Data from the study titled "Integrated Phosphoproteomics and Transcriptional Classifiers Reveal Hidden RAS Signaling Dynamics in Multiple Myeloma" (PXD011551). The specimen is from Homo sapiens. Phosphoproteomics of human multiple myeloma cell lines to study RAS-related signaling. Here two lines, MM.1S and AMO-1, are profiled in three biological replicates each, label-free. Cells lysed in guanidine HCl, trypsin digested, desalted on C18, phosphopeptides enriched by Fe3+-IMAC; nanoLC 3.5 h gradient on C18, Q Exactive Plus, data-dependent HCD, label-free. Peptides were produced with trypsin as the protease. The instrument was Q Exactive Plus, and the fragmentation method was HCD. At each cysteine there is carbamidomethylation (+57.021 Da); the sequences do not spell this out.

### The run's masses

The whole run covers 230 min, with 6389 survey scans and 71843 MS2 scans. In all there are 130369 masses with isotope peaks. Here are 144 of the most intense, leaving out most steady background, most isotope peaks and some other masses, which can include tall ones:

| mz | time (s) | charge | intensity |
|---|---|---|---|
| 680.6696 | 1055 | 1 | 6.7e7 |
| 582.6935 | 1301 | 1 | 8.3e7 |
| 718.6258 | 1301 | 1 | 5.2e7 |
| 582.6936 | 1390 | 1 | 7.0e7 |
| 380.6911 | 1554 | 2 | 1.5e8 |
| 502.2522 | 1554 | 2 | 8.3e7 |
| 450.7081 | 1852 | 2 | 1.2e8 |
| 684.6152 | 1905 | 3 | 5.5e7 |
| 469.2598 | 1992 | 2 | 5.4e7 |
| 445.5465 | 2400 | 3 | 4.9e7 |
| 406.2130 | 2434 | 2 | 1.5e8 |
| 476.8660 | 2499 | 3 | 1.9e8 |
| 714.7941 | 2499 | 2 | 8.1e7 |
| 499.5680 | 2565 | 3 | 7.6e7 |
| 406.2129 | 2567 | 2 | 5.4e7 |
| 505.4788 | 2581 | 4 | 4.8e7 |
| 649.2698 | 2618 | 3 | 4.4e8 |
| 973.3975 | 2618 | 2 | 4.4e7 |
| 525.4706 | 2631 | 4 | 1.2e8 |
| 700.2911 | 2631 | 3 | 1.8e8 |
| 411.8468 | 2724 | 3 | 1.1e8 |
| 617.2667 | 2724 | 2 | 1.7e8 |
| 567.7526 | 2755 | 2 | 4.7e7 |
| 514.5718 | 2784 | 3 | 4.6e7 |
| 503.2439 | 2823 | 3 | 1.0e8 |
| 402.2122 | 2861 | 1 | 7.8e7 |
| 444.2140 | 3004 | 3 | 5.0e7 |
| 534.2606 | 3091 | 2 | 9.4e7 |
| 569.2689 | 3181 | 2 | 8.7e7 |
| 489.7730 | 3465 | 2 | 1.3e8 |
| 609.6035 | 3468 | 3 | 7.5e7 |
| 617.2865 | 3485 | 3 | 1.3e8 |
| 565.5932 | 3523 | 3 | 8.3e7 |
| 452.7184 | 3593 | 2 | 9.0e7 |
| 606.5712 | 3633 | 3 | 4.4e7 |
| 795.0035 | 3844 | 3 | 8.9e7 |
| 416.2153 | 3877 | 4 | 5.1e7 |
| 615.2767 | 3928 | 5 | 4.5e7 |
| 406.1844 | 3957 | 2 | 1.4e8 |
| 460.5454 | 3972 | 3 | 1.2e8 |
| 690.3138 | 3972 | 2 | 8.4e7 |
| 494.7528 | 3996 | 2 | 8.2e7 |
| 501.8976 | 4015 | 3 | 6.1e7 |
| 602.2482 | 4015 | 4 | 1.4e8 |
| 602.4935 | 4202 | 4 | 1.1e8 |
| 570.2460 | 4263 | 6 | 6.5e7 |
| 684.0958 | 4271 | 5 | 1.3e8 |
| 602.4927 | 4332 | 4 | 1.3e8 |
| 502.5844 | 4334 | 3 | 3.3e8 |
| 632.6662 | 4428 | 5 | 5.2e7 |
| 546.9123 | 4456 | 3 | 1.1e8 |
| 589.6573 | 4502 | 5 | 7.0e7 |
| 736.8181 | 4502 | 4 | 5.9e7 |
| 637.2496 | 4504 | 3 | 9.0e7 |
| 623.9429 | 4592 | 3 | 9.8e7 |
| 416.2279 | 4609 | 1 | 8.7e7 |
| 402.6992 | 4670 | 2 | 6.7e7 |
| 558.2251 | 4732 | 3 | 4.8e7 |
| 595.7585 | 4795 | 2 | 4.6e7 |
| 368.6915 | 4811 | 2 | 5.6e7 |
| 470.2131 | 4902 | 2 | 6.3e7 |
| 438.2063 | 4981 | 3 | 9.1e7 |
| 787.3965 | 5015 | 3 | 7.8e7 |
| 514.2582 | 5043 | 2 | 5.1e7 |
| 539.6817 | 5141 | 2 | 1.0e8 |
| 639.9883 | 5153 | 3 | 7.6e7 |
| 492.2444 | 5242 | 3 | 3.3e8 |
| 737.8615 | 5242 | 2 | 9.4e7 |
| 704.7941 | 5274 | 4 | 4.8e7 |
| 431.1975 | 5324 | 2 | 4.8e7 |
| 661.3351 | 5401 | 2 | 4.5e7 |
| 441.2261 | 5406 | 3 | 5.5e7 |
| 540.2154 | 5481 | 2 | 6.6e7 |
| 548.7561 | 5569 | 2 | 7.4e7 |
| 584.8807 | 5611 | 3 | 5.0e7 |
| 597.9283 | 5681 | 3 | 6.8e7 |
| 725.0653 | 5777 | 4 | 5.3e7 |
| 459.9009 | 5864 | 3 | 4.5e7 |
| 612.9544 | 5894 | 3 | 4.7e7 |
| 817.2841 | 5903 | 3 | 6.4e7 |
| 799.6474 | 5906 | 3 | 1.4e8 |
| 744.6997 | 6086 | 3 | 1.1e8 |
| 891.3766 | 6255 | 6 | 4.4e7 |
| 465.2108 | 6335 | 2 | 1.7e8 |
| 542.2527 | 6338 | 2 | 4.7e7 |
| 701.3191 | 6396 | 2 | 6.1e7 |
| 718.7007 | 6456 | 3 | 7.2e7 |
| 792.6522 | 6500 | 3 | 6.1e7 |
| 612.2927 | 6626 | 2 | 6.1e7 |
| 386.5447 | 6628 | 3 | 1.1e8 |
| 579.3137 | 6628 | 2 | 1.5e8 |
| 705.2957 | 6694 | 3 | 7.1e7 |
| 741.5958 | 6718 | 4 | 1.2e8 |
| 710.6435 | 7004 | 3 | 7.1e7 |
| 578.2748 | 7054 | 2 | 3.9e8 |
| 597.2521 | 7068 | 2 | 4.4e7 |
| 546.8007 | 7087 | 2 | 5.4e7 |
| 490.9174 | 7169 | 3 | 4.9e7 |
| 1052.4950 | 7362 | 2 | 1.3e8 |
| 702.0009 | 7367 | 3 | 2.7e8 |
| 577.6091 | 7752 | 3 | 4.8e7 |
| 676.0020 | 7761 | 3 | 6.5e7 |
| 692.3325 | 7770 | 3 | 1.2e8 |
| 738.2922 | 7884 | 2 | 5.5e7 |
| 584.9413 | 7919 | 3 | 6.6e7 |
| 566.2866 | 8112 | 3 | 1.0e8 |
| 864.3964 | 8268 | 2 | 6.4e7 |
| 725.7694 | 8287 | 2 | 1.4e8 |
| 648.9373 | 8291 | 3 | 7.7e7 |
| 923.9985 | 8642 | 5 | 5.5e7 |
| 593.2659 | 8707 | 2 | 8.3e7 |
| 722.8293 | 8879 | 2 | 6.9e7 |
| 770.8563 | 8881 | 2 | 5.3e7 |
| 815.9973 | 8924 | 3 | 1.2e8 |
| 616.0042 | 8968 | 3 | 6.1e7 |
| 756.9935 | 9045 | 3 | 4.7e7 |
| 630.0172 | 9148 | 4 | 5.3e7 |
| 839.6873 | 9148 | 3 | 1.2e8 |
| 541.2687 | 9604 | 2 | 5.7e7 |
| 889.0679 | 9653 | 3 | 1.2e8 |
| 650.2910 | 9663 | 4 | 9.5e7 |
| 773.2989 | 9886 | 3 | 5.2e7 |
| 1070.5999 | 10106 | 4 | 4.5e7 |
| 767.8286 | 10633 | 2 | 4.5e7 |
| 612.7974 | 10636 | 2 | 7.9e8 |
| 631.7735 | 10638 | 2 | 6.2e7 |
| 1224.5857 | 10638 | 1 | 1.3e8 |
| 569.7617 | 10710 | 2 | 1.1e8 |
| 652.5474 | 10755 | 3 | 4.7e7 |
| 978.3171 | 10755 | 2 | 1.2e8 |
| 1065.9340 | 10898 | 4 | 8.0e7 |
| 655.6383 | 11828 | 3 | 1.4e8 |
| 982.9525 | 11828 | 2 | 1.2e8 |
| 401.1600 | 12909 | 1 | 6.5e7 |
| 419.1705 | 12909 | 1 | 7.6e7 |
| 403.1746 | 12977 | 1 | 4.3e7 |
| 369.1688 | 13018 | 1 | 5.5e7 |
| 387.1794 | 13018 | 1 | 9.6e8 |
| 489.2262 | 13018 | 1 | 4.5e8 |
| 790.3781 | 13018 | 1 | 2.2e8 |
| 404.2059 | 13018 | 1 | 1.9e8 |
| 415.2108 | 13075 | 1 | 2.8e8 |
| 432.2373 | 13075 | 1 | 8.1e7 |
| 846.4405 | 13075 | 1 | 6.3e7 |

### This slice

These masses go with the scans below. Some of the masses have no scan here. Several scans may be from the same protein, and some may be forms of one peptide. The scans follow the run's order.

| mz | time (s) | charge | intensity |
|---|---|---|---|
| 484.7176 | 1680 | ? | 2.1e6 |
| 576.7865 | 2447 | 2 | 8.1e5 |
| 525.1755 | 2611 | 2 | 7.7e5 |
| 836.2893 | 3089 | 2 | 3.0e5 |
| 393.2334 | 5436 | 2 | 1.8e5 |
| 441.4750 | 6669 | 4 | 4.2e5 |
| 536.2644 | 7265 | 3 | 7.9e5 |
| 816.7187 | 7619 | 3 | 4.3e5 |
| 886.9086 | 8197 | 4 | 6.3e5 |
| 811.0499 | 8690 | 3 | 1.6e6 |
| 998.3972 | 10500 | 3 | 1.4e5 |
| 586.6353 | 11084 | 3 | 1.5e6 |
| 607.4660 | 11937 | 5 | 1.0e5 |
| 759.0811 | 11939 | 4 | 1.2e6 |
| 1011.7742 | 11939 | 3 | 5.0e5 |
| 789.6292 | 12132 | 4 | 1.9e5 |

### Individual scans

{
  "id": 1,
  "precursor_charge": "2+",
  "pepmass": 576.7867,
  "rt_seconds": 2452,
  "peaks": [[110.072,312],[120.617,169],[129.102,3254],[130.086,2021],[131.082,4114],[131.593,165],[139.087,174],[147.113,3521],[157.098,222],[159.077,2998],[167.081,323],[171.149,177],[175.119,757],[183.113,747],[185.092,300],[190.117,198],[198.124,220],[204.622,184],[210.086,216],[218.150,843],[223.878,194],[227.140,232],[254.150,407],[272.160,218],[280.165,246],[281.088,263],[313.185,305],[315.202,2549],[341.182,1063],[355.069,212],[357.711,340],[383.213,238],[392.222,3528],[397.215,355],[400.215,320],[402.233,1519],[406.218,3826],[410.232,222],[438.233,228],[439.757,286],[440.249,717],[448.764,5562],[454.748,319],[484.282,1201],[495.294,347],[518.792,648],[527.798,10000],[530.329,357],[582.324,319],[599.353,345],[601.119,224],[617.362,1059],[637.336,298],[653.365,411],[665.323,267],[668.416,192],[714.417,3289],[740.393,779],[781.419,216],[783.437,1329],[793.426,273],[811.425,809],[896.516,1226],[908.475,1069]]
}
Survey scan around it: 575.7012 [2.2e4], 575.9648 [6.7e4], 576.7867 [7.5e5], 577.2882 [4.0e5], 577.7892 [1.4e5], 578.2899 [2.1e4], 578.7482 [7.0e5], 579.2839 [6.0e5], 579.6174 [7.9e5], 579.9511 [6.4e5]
Matched peaks: 147.113 y1, 218.150 y2, 315.202 y3, 402.233 y4, 530.329 y5, 617.362 y6, 714.417 y7, 357.711 y7^2, 159.077 b2, 272.160 b3, 129.102 y1-H2O, 130.086 y1-NH3, 599.353 y6-H2O, 783.437 y8-H3PO4, 392.222 y8-H3PO4^2, 896.516 y9-H3PO4, 448.764 y9-H3PO4^2, 484.282 y10-H3PO4^2, 254.150 b3-H2O, 341.182 b4-H3PO4, 438.233 b5-H3PO4, 653.365 b7-H3PO4, 740.393 b8-H3PO4, 908.475 b10-H3PO4, 454.748 b10-H3PO4^2, 131.082 a2, 527.798 precursor-H3PO4^2, 157.098 internal PS-CO, 167.081 internal PS-H2O, 185.092 internal PS, 281.088 internal LS[Phospho], 313.185 internal PSK
Proposed sequence: SALS[Phospho]PSKSPAK - confident
From: E3 SUMO-protein ligase RanBP2 (RANBP2, P49792) (or a close relative)

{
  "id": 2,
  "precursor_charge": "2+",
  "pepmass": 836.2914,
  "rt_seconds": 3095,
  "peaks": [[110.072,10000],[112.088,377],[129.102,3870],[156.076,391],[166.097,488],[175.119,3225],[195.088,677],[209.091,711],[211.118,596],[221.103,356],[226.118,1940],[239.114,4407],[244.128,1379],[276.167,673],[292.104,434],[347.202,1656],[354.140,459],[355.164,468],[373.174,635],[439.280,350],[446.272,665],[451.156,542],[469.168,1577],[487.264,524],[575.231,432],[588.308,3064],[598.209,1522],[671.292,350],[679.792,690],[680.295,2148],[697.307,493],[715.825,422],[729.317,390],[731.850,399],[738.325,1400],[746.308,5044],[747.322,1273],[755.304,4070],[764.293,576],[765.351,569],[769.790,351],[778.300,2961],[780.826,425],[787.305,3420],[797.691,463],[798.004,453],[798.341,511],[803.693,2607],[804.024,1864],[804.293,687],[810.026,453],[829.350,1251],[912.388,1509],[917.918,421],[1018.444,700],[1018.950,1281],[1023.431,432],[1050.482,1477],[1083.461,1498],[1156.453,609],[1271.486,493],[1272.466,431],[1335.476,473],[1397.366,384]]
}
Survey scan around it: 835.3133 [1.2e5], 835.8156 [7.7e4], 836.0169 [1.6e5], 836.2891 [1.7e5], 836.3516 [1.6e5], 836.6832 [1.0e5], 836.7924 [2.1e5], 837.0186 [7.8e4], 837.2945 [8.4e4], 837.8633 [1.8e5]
Matched peaks: 175.119 y1, 276.167 y2, 347.202 y3, 446.272 y4, 239.114 b2, 354.140 b3, 469.168 b4, 598.209 b5, 671.292 y5-H2O, 221.103 b2-H2O, 451.156 b4-H2O, 211.118 a2, 787.305 precursor-H3PO4^2, 804.293 precursor-CH4SO^2, 110.072 imm H, 112.088 imm R-NH3
Proposed sequence: HTDDEM[Oxidation]T[Phospho]GY[Phospho]VATR - confident
From: Mitogen-activated protein kinase 14 (MAPK14, Q16539)

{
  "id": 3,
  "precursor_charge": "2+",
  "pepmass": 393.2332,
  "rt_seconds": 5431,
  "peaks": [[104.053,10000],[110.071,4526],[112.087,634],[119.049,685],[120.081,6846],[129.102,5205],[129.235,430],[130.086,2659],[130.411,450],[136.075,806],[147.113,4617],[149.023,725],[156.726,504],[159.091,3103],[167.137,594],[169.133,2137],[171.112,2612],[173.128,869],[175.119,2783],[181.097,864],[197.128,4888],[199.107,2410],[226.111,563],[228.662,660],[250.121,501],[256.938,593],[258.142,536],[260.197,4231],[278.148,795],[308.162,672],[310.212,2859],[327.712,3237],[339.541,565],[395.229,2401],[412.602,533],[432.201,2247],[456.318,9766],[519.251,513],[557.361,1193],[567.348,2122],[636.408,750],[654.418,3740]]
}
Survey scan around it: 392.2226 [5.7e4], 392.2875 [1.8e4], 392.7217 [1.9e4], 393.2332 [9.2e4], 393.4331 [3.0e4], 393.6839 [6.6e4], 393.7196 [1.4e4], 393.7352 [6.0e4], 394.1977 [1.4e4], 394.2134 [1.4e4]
Matched peaks: 147.113 y1, 260.197 y2, 456.318 y4, 228.662 y4^2, 557.361 y5, 654.418 y6, 327.712 y6^2, 129.102 y1-H2O, 130.086 y1-NH3, 636.408 y6-H2O, 169.133 internal PV-CO, 171.112 internal PT-CO, 181.097 internal PT-H2O, 197.128 internal PV, 199.107 internal PT, 310.212 internal PVI, 395.229 internal PTPV, 104.053 imm M
Proposed sequence: MPTPVIK - fairly confident
From: Fumarate hydratase, mitochondrial (FH, P07954)

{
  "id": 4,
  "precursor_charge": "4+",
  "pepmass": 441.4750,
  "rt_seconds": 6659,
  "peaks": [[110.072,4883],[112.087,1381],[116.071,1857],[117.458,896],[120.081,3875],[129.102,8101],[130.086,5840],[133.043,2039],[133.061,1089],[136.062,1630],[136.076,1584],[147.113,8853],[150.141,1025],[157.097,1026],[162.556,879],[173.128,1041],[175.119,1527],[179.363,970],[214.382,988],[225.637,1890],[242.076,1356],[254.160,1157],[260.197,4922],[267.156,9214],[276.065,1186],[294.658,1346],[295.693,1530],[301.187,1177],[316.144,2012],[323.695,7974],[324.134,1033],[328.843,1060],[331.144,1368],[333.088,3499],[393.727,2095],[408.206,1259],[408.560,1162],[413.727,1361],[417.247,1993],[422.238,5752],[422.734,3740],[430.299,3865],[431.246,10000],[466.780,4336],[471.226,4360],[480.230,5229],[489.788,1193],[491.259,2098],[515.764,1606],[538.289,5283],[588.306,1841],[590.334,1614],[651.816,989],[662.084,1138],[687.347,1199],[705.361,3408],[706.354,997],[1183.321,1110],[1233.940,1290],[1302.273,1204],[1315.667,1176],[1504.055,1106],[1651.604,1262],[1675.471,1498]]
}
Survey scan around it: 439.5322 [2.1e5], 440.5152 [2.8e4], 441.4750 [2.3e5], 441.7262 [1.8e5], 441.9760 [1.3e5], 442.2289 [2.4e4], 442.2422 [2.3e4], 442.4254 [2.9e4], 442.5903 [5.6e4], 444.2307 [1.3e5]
Matched peaks: 147.113 y1, 260.197 y2, 430.299 y4, 590.334 y5, 705.361 y6, 225.637 b3^2, 316.144 b4^2, 408.206 b6^2, 480.230 b8^2, 129.102 y1-H2O, 130.086 y1-NH3, 687.347 y6-H2O, 267.156 b4-H3PO4^2, 323.695 b5-H3PO4^2, 431.246 b8-H3PO4^2, 471.226 b8-H2O^2, 538.289 b10-H3PO4^2, 157.097 internal GV, 276.065 internal DC, 331.144 internal CGL, 333.088 internal DCG, 110.072 imm H, 112.087 imm R-NH3, 133.043 imm C(cam)
Proposed sequence: RRHT[Phospho]IASGVDCGLLK - confident
From: Suppressor APC domain-containing protein 2 (SAPCD2, Q86UD0)

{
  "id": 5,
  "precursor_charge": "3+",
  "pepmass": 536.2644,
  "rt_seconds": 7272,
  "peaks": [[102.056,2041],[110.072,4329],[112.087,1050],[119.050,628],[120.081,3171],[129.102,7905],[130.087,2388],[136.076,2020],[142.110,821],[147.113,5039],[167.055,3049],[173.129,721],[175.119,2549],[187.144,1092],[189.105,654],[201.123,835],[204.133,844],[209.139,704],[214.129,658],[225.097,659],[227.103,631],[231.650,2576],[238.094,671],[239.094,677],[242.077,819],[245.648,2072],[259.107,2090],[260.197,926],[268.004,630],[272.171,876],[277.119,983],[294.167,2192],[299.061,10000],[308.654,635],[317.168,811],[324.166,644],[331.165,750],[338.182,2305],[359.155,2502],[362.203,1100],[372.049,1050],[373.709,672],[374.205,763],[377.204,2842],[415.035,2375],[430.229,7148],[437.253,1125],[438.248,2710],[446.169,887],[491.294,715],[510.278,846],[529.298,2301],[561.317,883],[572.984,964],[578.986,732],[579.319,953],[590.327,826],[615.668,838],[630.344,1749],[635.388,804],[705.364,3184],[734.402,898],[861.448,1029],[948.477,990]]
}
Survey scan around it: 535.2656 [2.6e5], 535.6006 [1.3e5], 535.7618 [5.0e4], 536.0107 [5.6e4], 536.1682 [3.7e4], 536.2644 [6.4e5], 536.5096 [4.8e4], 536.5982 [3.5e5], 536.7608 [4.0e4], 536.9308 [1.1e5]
Compared with scan 4, the neutral mass is about 156.10 Da lighter. Recurring here: that scan's y1, y2, y5 and y6. Shifted by that mass, divided by the ion's charge: that scan's b4^2 to 238.094 (b3^2 here).
Matched peaks: 147.113 y1, 260.197 y2, 187.144 y3^2, 590.327 y5, 705.364 y6, 861.448 y8, 948.477 y9, 294.167 b2, 238.094 b3^2, 129.102 y1-H2O, 130.087 y1-NH3, 377.204 b3-H3PO4, 189.105 b3-H3PO4^2, 245.648 b4-H3PO4^2, 359.155 internal SGVD, 446.169 internal DCGL, 110.072 imm H, 112.087 imm R-NH3
Proposed sequence: RHT[Phospho]IASGVDCGLLK - confident
From: Suppressor APC domain-containing protein 2 (SAPCD2, Q86UD0)

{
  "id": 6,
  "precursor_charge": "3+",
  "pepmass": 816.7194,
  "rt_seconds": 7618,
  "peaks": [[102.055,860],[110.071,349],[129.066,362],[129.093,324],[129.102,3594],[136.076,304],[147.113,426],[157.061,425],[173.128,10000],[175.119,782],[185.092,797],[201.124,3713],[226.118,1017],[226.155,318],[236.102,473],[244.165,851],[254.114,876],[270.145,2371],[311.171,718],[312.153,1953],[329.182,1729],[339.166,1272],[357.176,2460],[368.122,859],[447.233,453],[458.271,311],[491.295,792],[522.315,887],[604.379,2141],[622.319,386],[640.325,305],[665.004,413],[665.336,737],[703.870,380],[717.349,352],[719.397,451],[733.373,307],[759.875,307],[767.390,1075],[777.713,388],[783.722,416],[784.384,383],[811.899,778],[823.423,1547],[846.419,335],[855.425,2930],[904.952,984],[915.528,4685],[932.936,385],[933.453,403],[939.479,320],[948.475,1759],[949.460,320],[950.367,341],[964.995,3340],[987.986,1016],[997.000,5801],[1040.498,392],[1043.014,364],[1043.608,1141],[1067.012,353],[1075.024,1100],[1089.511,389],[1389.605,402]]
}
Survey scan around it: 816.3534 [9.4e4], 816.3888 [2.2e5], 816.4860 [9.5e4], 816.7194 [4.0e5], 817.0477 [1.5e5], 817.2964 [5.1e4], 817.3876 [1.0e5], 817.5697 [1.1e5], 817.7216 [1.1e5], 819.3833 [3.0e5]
Matched peaks: 147.113 y1, 491.295 y4, 604.379 y5, 915.528 y8, 458.271 y8^2, 522.315 y9^2, 703.870 y12^2, 811.899 y14^2, 855.425 y15^2, 904.952 y16^2, 948.475 y17^2, 997.000 y18^2, 201.124 b2, 368.122 b3, 129.102 y1-H2O, 759.875 y13-NH3^2, 823.423 y15-CH4SO^2, 846.419 y15-H2O^2, 939.479 y17-H2O^2, 964.995 y18-CH4SO^2, 987.986 y18-H2O^2, 1075.024 y20-H3PO4^2, 270.145 b3-H3PO4, 357.176 b4-H3PO4, 640.325 b7-H3PO4, 173.128 a2, 783.722 precursor-H3PO4^3, 185.092 internal SP, 226.155 internal KP, 312.153 internal PVD, 102.055 imm E
Proposed sequence: SIS[Phospho]SPSVSSETM[Oxidation]DKPVDLSTRK at M+1 - fairly confident or SISS[Phospho]PSVSSETM[Oxidation]DKPVDLSTRK at M+1 - doubtful
From: E3 SUMO-protein ligase RanBP2 (RANBP2, P49792)

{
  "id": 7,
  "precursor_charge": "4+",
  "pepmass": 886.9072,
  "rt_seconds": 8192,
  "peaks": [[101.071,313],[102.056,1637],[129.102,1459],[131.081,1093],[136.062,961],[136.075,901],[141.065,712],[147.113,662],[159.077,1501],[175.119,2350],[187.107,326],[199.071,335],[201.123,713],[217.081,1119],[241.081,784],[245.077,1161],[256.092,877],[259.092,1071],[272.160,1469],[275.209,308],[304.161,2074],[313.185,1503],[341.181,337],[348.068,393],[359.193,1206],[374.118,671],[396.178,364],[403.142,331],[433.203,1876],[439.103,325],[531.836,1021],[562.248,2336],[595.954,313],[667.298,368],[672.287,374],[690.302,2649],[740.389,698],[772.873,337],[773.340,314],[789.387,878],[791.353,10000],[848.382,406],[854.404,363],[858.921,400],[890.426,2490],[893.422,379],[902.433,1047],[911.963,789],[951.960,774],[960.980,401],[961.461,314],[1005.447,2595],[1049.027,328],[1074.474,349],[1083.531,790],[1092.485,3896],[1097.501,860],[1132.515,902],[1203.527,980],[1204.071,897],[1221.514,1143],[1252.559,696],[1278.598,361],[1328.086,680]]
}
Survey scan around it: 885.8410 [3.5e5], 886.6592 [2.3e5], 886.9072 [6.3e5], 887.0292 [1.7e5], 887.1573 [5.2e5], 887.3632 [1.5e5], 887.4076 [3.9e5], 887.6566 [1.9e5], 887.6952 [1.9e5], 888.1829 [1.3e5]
Matched peaks: 175.119 y1, 304.161 y2, 433.203 y3, 562.248 y4, 690.302 y5, 791.353 y6, 396.178 y6^2, 890.426 y7, 1005.447 y8, 1092.485 y9, 1221.514 y10, 159.077 b2, 272.160 b3, 359.193 b4, 960.980 b19^2, 672.287 y5-H2O, 773.340 y6-H2O, 1074.474 y9-H2O, 1203.527 y10-H2O, 141.065 b2-H2O, 341.181 b4-H2O, 740.389 b8-H3PO4, 858.921 b17-H2O^2, 902.433 b18-H2O^2, 951.960 b19-H2O^2, 1278.598 b26-H3PO4^2, 131.081 a2, 187.107 internal SV, 199.071 internal TD-H2O, 201.123 internal LS, 217.081 internal TD, 241.081 internal EE-H2O, 245.077 internal DE, 259.092 internal EE, 313.185 internal PSK, 374.118 internal DEE, 101.071 imm Q, 102.056 imm E
Proposed sequence: SALSPSKS[Phospho]PAKLNQSGTSVGTDEESDVTQEEER at M+1 - doubtful or SALSPSKS[Phospho]PAKLN[Deamidated]QSGTSVGTDEESDVTQEEER - doubtful or SALSPSKSPAKLNQS[Phospho]GTSVGTDEESDVTQEEER at M+1 - doubtful or SALSPSKSPAKLNQSGTS[Phospho]VGTDEESDVTQEEER at M+1 - doubtful
From: E3 SUMO-protein ligase RanBP2 (RANBP2, P49792) (or a close relative), if the peptide is right

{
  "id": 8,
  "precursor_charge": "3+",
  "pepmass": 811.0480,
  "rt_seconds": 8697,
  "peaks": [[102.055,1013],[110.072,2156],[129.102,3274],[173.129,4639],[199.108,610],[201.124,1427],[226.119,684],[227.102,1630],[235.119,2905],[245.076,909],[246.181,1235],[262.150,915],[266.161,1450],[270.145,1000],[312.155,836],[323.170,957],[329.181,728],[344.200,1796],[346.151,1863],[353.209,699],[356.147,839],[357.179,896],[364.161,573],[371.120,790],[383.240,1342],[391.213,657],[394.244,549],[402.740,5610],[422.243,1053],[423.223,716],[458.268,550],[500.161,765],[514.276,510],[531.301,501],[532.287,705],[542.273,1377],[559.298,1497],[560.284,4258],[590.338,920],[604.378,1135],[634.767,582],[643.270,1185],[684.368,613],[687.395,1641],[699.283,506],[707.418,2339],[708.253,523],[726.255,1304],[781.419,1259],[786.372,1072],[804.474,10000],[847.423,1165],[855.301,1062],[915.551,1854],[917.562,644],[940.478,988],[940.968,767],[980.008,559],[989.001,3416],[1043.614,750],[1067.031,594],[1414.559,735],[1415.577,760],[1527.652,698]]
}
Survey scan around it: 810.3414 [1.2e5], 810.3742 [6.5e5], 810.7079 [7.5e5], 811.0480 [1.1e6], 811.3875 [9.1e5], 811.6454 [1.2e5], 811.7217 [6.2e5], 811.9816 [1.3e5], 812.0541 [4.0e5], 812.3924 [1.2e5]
Matched peaks: 604.378 y5, 458.268 y8^2, 1043.614 y9, 847.423 y15^2, 940.478 y17^2, 989.001 y18^2, 201.124 b2, 129.102 y1-H2O, 980.008 y18-H2O^2, 1067.031 y20-H3PO4^2, 270.145 b3-H2O, 357.179 b4-H3PO4, 173.129 a2, 102.055 imm E
Proposed sequence: SISS[Phospho]PSVSSETMDKPVDLSTRK - tentative or SIS[Phospho]SPSVSSETMDKPVDLSTRK - doubtful
From: E3 SUMO-protein ligase RanBP2 (RANBP2, P49792)

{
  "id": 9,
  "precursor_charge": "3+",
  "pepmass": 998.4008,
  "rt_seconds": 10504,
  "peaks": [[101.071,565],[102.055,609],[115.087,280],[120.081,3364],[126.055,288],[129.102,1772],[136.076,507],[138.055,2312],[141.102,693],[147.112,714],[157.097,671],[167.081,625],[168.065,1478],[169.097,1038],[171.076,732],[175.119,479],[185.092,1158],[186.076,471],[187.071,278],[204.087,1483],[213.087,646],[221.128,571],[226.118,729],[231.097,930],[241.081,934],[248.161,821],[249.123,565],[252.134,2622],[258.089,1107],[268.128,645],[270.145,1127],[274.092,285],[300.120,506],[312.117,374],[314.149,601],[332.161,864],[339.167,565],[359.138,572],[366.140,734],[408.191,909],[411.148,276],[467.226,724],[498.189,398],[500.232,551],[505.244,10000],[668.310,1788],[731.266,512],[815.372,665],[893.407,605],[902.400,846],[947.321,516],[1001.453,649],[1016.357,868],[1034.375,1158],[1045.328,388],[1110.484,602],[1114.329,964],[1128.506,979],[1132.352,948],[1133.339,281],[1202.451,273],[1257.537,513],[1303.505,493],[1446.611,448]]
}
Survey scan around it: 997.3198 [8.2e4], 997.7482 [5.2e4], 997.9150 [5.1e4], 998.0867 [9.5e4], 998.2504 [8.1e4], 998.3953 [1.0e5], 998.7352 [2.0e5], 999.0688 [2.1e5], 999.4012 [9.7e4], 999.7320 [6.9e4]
Matched peaks: 147.112 y1, 248.161 y2, 408.191 y3, 505.244 y4, 668.310 y5, 815.372 y6, 902.400 y7, 500.232 y8^2, 1128.506 y9, 1257.537 y10, 1045.328 b8, 1132.352 b9, 129.102 y1-H2O, 1110.484 y9-H2O, 731.266 b6-H3PO4, 366.140 b6-H3PO4^2, 1034.375 b9-H3PO4, 1114.329 b9-H2O, 1202.451 b11-H3PO4, 1303.505 b12-H3PO4, 141.102 internal PA-CO, 157.097 internal SP-CO, 167.081 internal SP-H2O, 169.097 internal PA, 185.092 internal SP, 213.087 internal TE-H2O, 221.128 internal TF-CO, 231.097 internal TE, 249.123 internal TF, 252.134 internal PAT-H2O, 258.089 internal PC, 270.145 internal PAT, 314.149 internal PSF-H2O, 332.161 internal PSF, 359.138 internal PCT, 102.055 imm E, 120.081 imm F, 136.076 imm Y
Proposed sequence: KCEES[Phospho]DSESPATFSTEEPSFYPCTK - tentative or KCEESDS[Phospho]ESPATFSTEEPSFYPCTK - doubtful or KCEESDSES[Phospho]PATFSTEEPSFYPCTK - doubtful
From: Zinc finger protein 644 (ZNF644, Q9H582)

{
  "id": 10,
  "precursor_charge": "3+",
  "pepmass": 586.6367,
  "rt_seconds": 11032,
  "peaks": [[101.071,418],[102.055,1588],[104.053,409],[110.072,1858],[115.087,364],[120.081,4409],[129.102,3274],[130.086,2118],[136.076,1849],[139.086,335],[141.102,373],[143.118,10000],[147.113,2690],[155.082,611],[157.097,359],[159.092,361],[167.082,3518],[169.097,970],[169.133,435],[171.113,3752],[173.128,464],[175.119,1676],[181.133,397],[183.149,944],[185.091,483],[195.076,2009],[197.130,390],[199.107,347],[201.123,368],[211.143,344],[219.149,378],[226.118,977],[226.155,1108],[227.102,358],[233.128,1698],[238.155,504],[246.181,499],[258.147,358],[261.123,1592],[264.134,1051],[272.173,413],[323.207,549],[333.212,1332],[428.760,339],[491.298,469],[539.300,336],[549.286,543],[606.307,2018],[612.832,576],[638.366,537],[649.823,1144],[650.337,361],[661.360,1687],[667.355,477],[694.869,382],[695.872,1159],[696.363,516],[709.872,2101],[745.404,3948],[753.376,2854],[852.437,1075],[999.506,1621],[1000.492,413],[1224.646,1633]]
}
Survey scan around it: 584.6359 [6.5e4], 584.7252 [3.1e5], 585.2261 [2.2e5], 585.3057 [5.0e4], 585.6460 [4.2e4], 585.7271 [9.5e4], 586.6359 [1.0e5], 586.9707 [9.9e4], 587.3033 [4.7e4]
Matched peaks: 147.113 y1, 246.181 y2, 333.212 y3, 549.286 y5, 606.307 y6, 753.376 y7, 852.437 y8, 999.506 y9, 612.832 y11^2, 661.360 y12^2, 171.113 b2, 129.102 y1-H2O, 130.086 y1-NH3, 695.872 y13-H3PO4^2, 745.404 y14-H3PO4^2, 143.118 a2, 226.155 internal PK, 323.207 internal PPK, 102.055 imm E, 120.081 imm F
Proposed sequence: AVVS[Phospho]PPKFVFGSESVK - confident
From: E3 SUMO-protein ligase RanBP2 (RANBP2, P49792) (or a close relative)

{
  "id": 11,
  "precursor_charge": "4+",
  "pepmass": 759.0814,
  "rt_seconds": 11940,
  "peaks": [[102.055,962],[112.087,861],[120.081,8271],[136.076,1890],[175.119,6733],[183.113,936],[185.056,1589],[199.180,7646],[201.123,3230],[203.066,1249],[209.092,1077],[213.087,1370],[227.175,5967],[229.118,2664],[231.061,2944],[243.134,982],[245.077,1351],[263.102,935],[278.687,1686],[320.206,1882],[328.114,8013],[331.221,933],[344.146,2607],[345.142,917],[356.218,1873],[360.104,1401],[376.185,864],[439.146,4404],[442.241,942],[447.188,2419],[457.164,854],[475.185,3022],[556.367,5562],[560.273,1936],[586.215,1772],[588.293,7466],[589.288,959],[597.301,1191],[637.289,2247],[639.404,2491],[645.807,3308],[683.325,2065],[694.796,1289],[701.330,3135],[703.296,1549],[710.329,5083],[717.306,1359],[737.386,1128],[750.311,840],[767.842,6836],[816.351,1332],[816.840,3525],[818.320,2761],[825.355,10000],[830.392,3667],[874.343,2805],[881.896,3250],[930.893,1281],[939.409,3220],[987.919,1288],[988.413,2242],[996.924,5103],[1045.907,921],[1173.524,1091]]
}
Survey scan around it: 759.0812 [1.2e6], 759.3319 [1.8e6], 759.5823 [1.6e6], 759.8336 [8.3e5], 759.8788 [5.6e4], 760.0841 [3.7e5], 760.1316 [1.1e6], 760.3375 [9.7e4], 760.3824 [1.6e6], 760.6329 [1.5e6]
Matched peaks: 175.119 y1, 331.221 y2, 556.367 y4, 278.687 y4^2, 737.386 y5, 637.289 y9^2, 694.796 y10^2, 816.840 y12^2, 874.343 y13^2, 930.893 y14^2, 1045.907 y16^2, 227.175 b2, 356.218 b3, 683.325 b6, 830.392 b7, 1173.524 b10, 639.404 y5-H3PO4, 320.206 y5-H3PO4^2, 442.241 y7-H3PO4^2, 588.293 y9-H3PO4^2, 645.807 y10-H3PO4^2, 710.329 y11-H3PO4^2, 750.311 y11-H2O^2, 767.842 y12-H3PO4^2, 825.355 y13-H3PO4^2, 881.896 y14-H3PO4^2, 939.409 y15-H3PO4^2, 996.924 y16-H3PO4^2, 199.180 a2, 201.123 internal LD-CO, 203.066 internal DD-CO, 213.087 internal PD, 229.118 internal LD, 231.061 internal DD, 243.134 internal LE, 245.077 internal DE, 263.102 internal DF, 328.114 internal PDD, 344.146 internal LDD, 360.104 internal DDE, 376.185 internal DFL, 475.185 internal PDDF, 703.296 internal PDDFLD, 102.055 imm E, 112.087 imm R-NH3, 120.081 imm F, 136.076 imm Y
Proposed sequence: ILEPDDFLDDLDDEDYEEDT[Phospho]PKRR - confident
From: Zinc finger protein ubi-d4 (DPF2, Q92785)

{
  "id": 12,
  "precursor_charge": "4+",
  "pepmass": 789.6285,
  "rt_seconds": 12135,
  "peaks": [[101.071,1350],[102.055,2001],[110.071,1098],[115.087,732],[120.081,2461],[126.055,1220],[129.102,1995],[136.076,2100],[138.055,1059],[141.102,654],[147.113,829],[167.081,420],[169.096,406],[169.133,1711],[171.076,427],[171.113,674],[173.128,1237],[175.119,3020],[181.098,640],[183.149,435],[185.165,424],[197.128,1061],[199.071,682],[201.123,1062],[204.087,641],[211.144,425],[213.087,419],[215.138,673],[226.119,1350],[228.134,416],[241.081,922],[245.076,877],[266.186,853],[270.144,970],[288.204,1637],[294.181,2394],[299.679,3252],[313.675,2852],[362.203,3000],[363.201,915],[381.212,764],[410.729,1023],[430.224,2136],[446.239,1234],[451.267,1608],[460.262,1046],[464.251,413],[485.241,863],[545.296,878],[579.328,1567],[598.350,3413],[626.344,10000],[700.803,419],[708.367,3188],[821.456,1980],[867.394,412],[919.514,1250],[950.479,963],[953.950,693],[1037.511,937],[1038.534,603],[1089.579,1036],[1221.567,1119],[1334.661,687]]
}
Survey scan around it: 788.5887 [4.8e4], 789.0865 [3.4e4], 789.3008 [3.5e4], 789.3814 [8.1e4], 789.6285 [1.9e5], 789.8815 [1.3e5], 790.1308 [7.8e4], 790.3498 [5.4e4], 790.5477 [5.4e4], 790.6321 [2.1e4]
Matched peaks: 175.119 y1, 288.204 y2, 451.267 y3, 579.328 y4, 708.367 y5, 821.456 y6, 430.224 b3, 626.344 b5, 313.675 b5^2, 362.203 b6^2, 410.729 b7^2, 919.514 b8, 460.262 b8^2, 1221.567 y10-H3PO4, 1334.661 y11-H3PO4, 1089.579 b10-H2O, 545.296 b10-H2O^2, 598.350 a5, 169.133 internal PV-CO, 173.128 internal TV-CO, 197.128 internal PV, 201.123 internal TV, 228.134 internal NI, 245.076 internal DE, 294.181 internal PVP, 381.212 internal PPVS, 101.071 imm Q, 102.055 imm E, 136.076 imm Y
Proposed sequence: RICPVPPVSTVTGDENIS[Phospho]DSEIEQYLR at M+1 - tentative or RICPVPPVS[Phospho]TVTGDENISDSEIEQYLR at M+1 - doubtful or RICPVPPVST[Phospho]VTGDENISDSEIEQYLR at M+1 - doubtful or RICPVPPVSTVTGDENISDS[Phospho]EIEQYLR at M+1 - doubtful
From: Transcription factor IIIB 50 kDa subunit (BRF2, Q9HAW0)

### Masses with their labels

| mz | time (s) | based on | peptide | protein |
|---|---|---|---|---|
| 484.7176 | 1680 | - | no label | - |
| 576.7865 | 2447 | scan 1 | SALS[Phospho]PSKSPAK | RANBP2 (or a close relative) |
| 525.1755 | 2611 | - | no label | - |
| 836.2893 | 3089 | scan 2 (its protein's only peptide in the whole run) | HTDDEM[Oxidation]T[Phospho]GY[Phospho]VATR | MAPK14 (rests on one peptide) |
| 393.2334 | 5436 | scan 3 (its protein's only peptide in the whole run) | MPTPVIK | FH (rests on one peptide) |
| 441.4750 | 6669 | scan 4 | RRHT[Phospho]IASGVDCGLLK | SAPCD2 |
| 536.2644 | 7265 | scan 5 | RHT[Phospho]IASGVDCGLLK | SAPCD2 |
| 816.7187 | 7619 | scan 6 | SIS[Phospho]SPSVSSETM[Oxidation]DKPVDLSTRK at M+1 (site uncertain) | RANBP2 |
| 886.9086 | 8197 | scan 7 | SALSPSKS[Phospho]PAKLNQSGTSVGTDEESDVTQEEER at M+1 (only a guess) | RANBP2 (or a close relative), if the peptide is right |
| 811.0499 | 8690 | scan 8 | SISS[Phospho]PSVSSETMDKPVDLSTRK (site uncertain) | RANBP2 |
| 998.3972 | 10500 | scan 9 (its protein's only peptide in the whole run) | KCEES[Phospho]DSESPATFSTEEPSFYPCTK (site uncertain) | ZNF644 (rests on one peptide) |
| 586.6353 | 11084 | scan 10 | AVVS[Phospho]PPKFVFGSESVK | RANBP2 (or a close relative) |
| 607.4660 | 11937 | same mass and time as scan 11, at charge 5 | ILEPDDFLDDLDDEDYEEDT[Phospho]PKRR | DPF2 |
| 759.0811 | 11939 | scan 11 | ILEPDDFLDDLDDEDYEEDT[Phospho]PKRR | DPF2 |
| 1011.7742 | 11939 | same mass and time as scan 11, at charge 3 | ILEPDDFLDDLDDEDYEEDT[Phospho]PKRR | DPF2 |
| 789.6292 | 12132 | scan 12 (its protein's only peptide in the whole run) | RICPVPPVSTVTGDENIS[Phospho]DSEIEQYLR at M+1 (site uncertain) | BRF2 (rests on one peptide) |

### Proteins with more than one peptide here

- Scans 1, 6, 8 and 10: 3 peptides of E3 SUMO-protein ligase RanBP2 (RANBP2, P49792). These scans cover residues 2273-2283, 2507-2522 and 2802-2823 of its 3224 residues. 2 of the peptides could also come from a close relative. Scan 7 may belong here too.
- Scans 4 and 5: 2 peptides of Suppressor APC domain-containing protein 2 (SAPCD2, Q86UD0). These scans cover residues 216-230 of its 394 residues.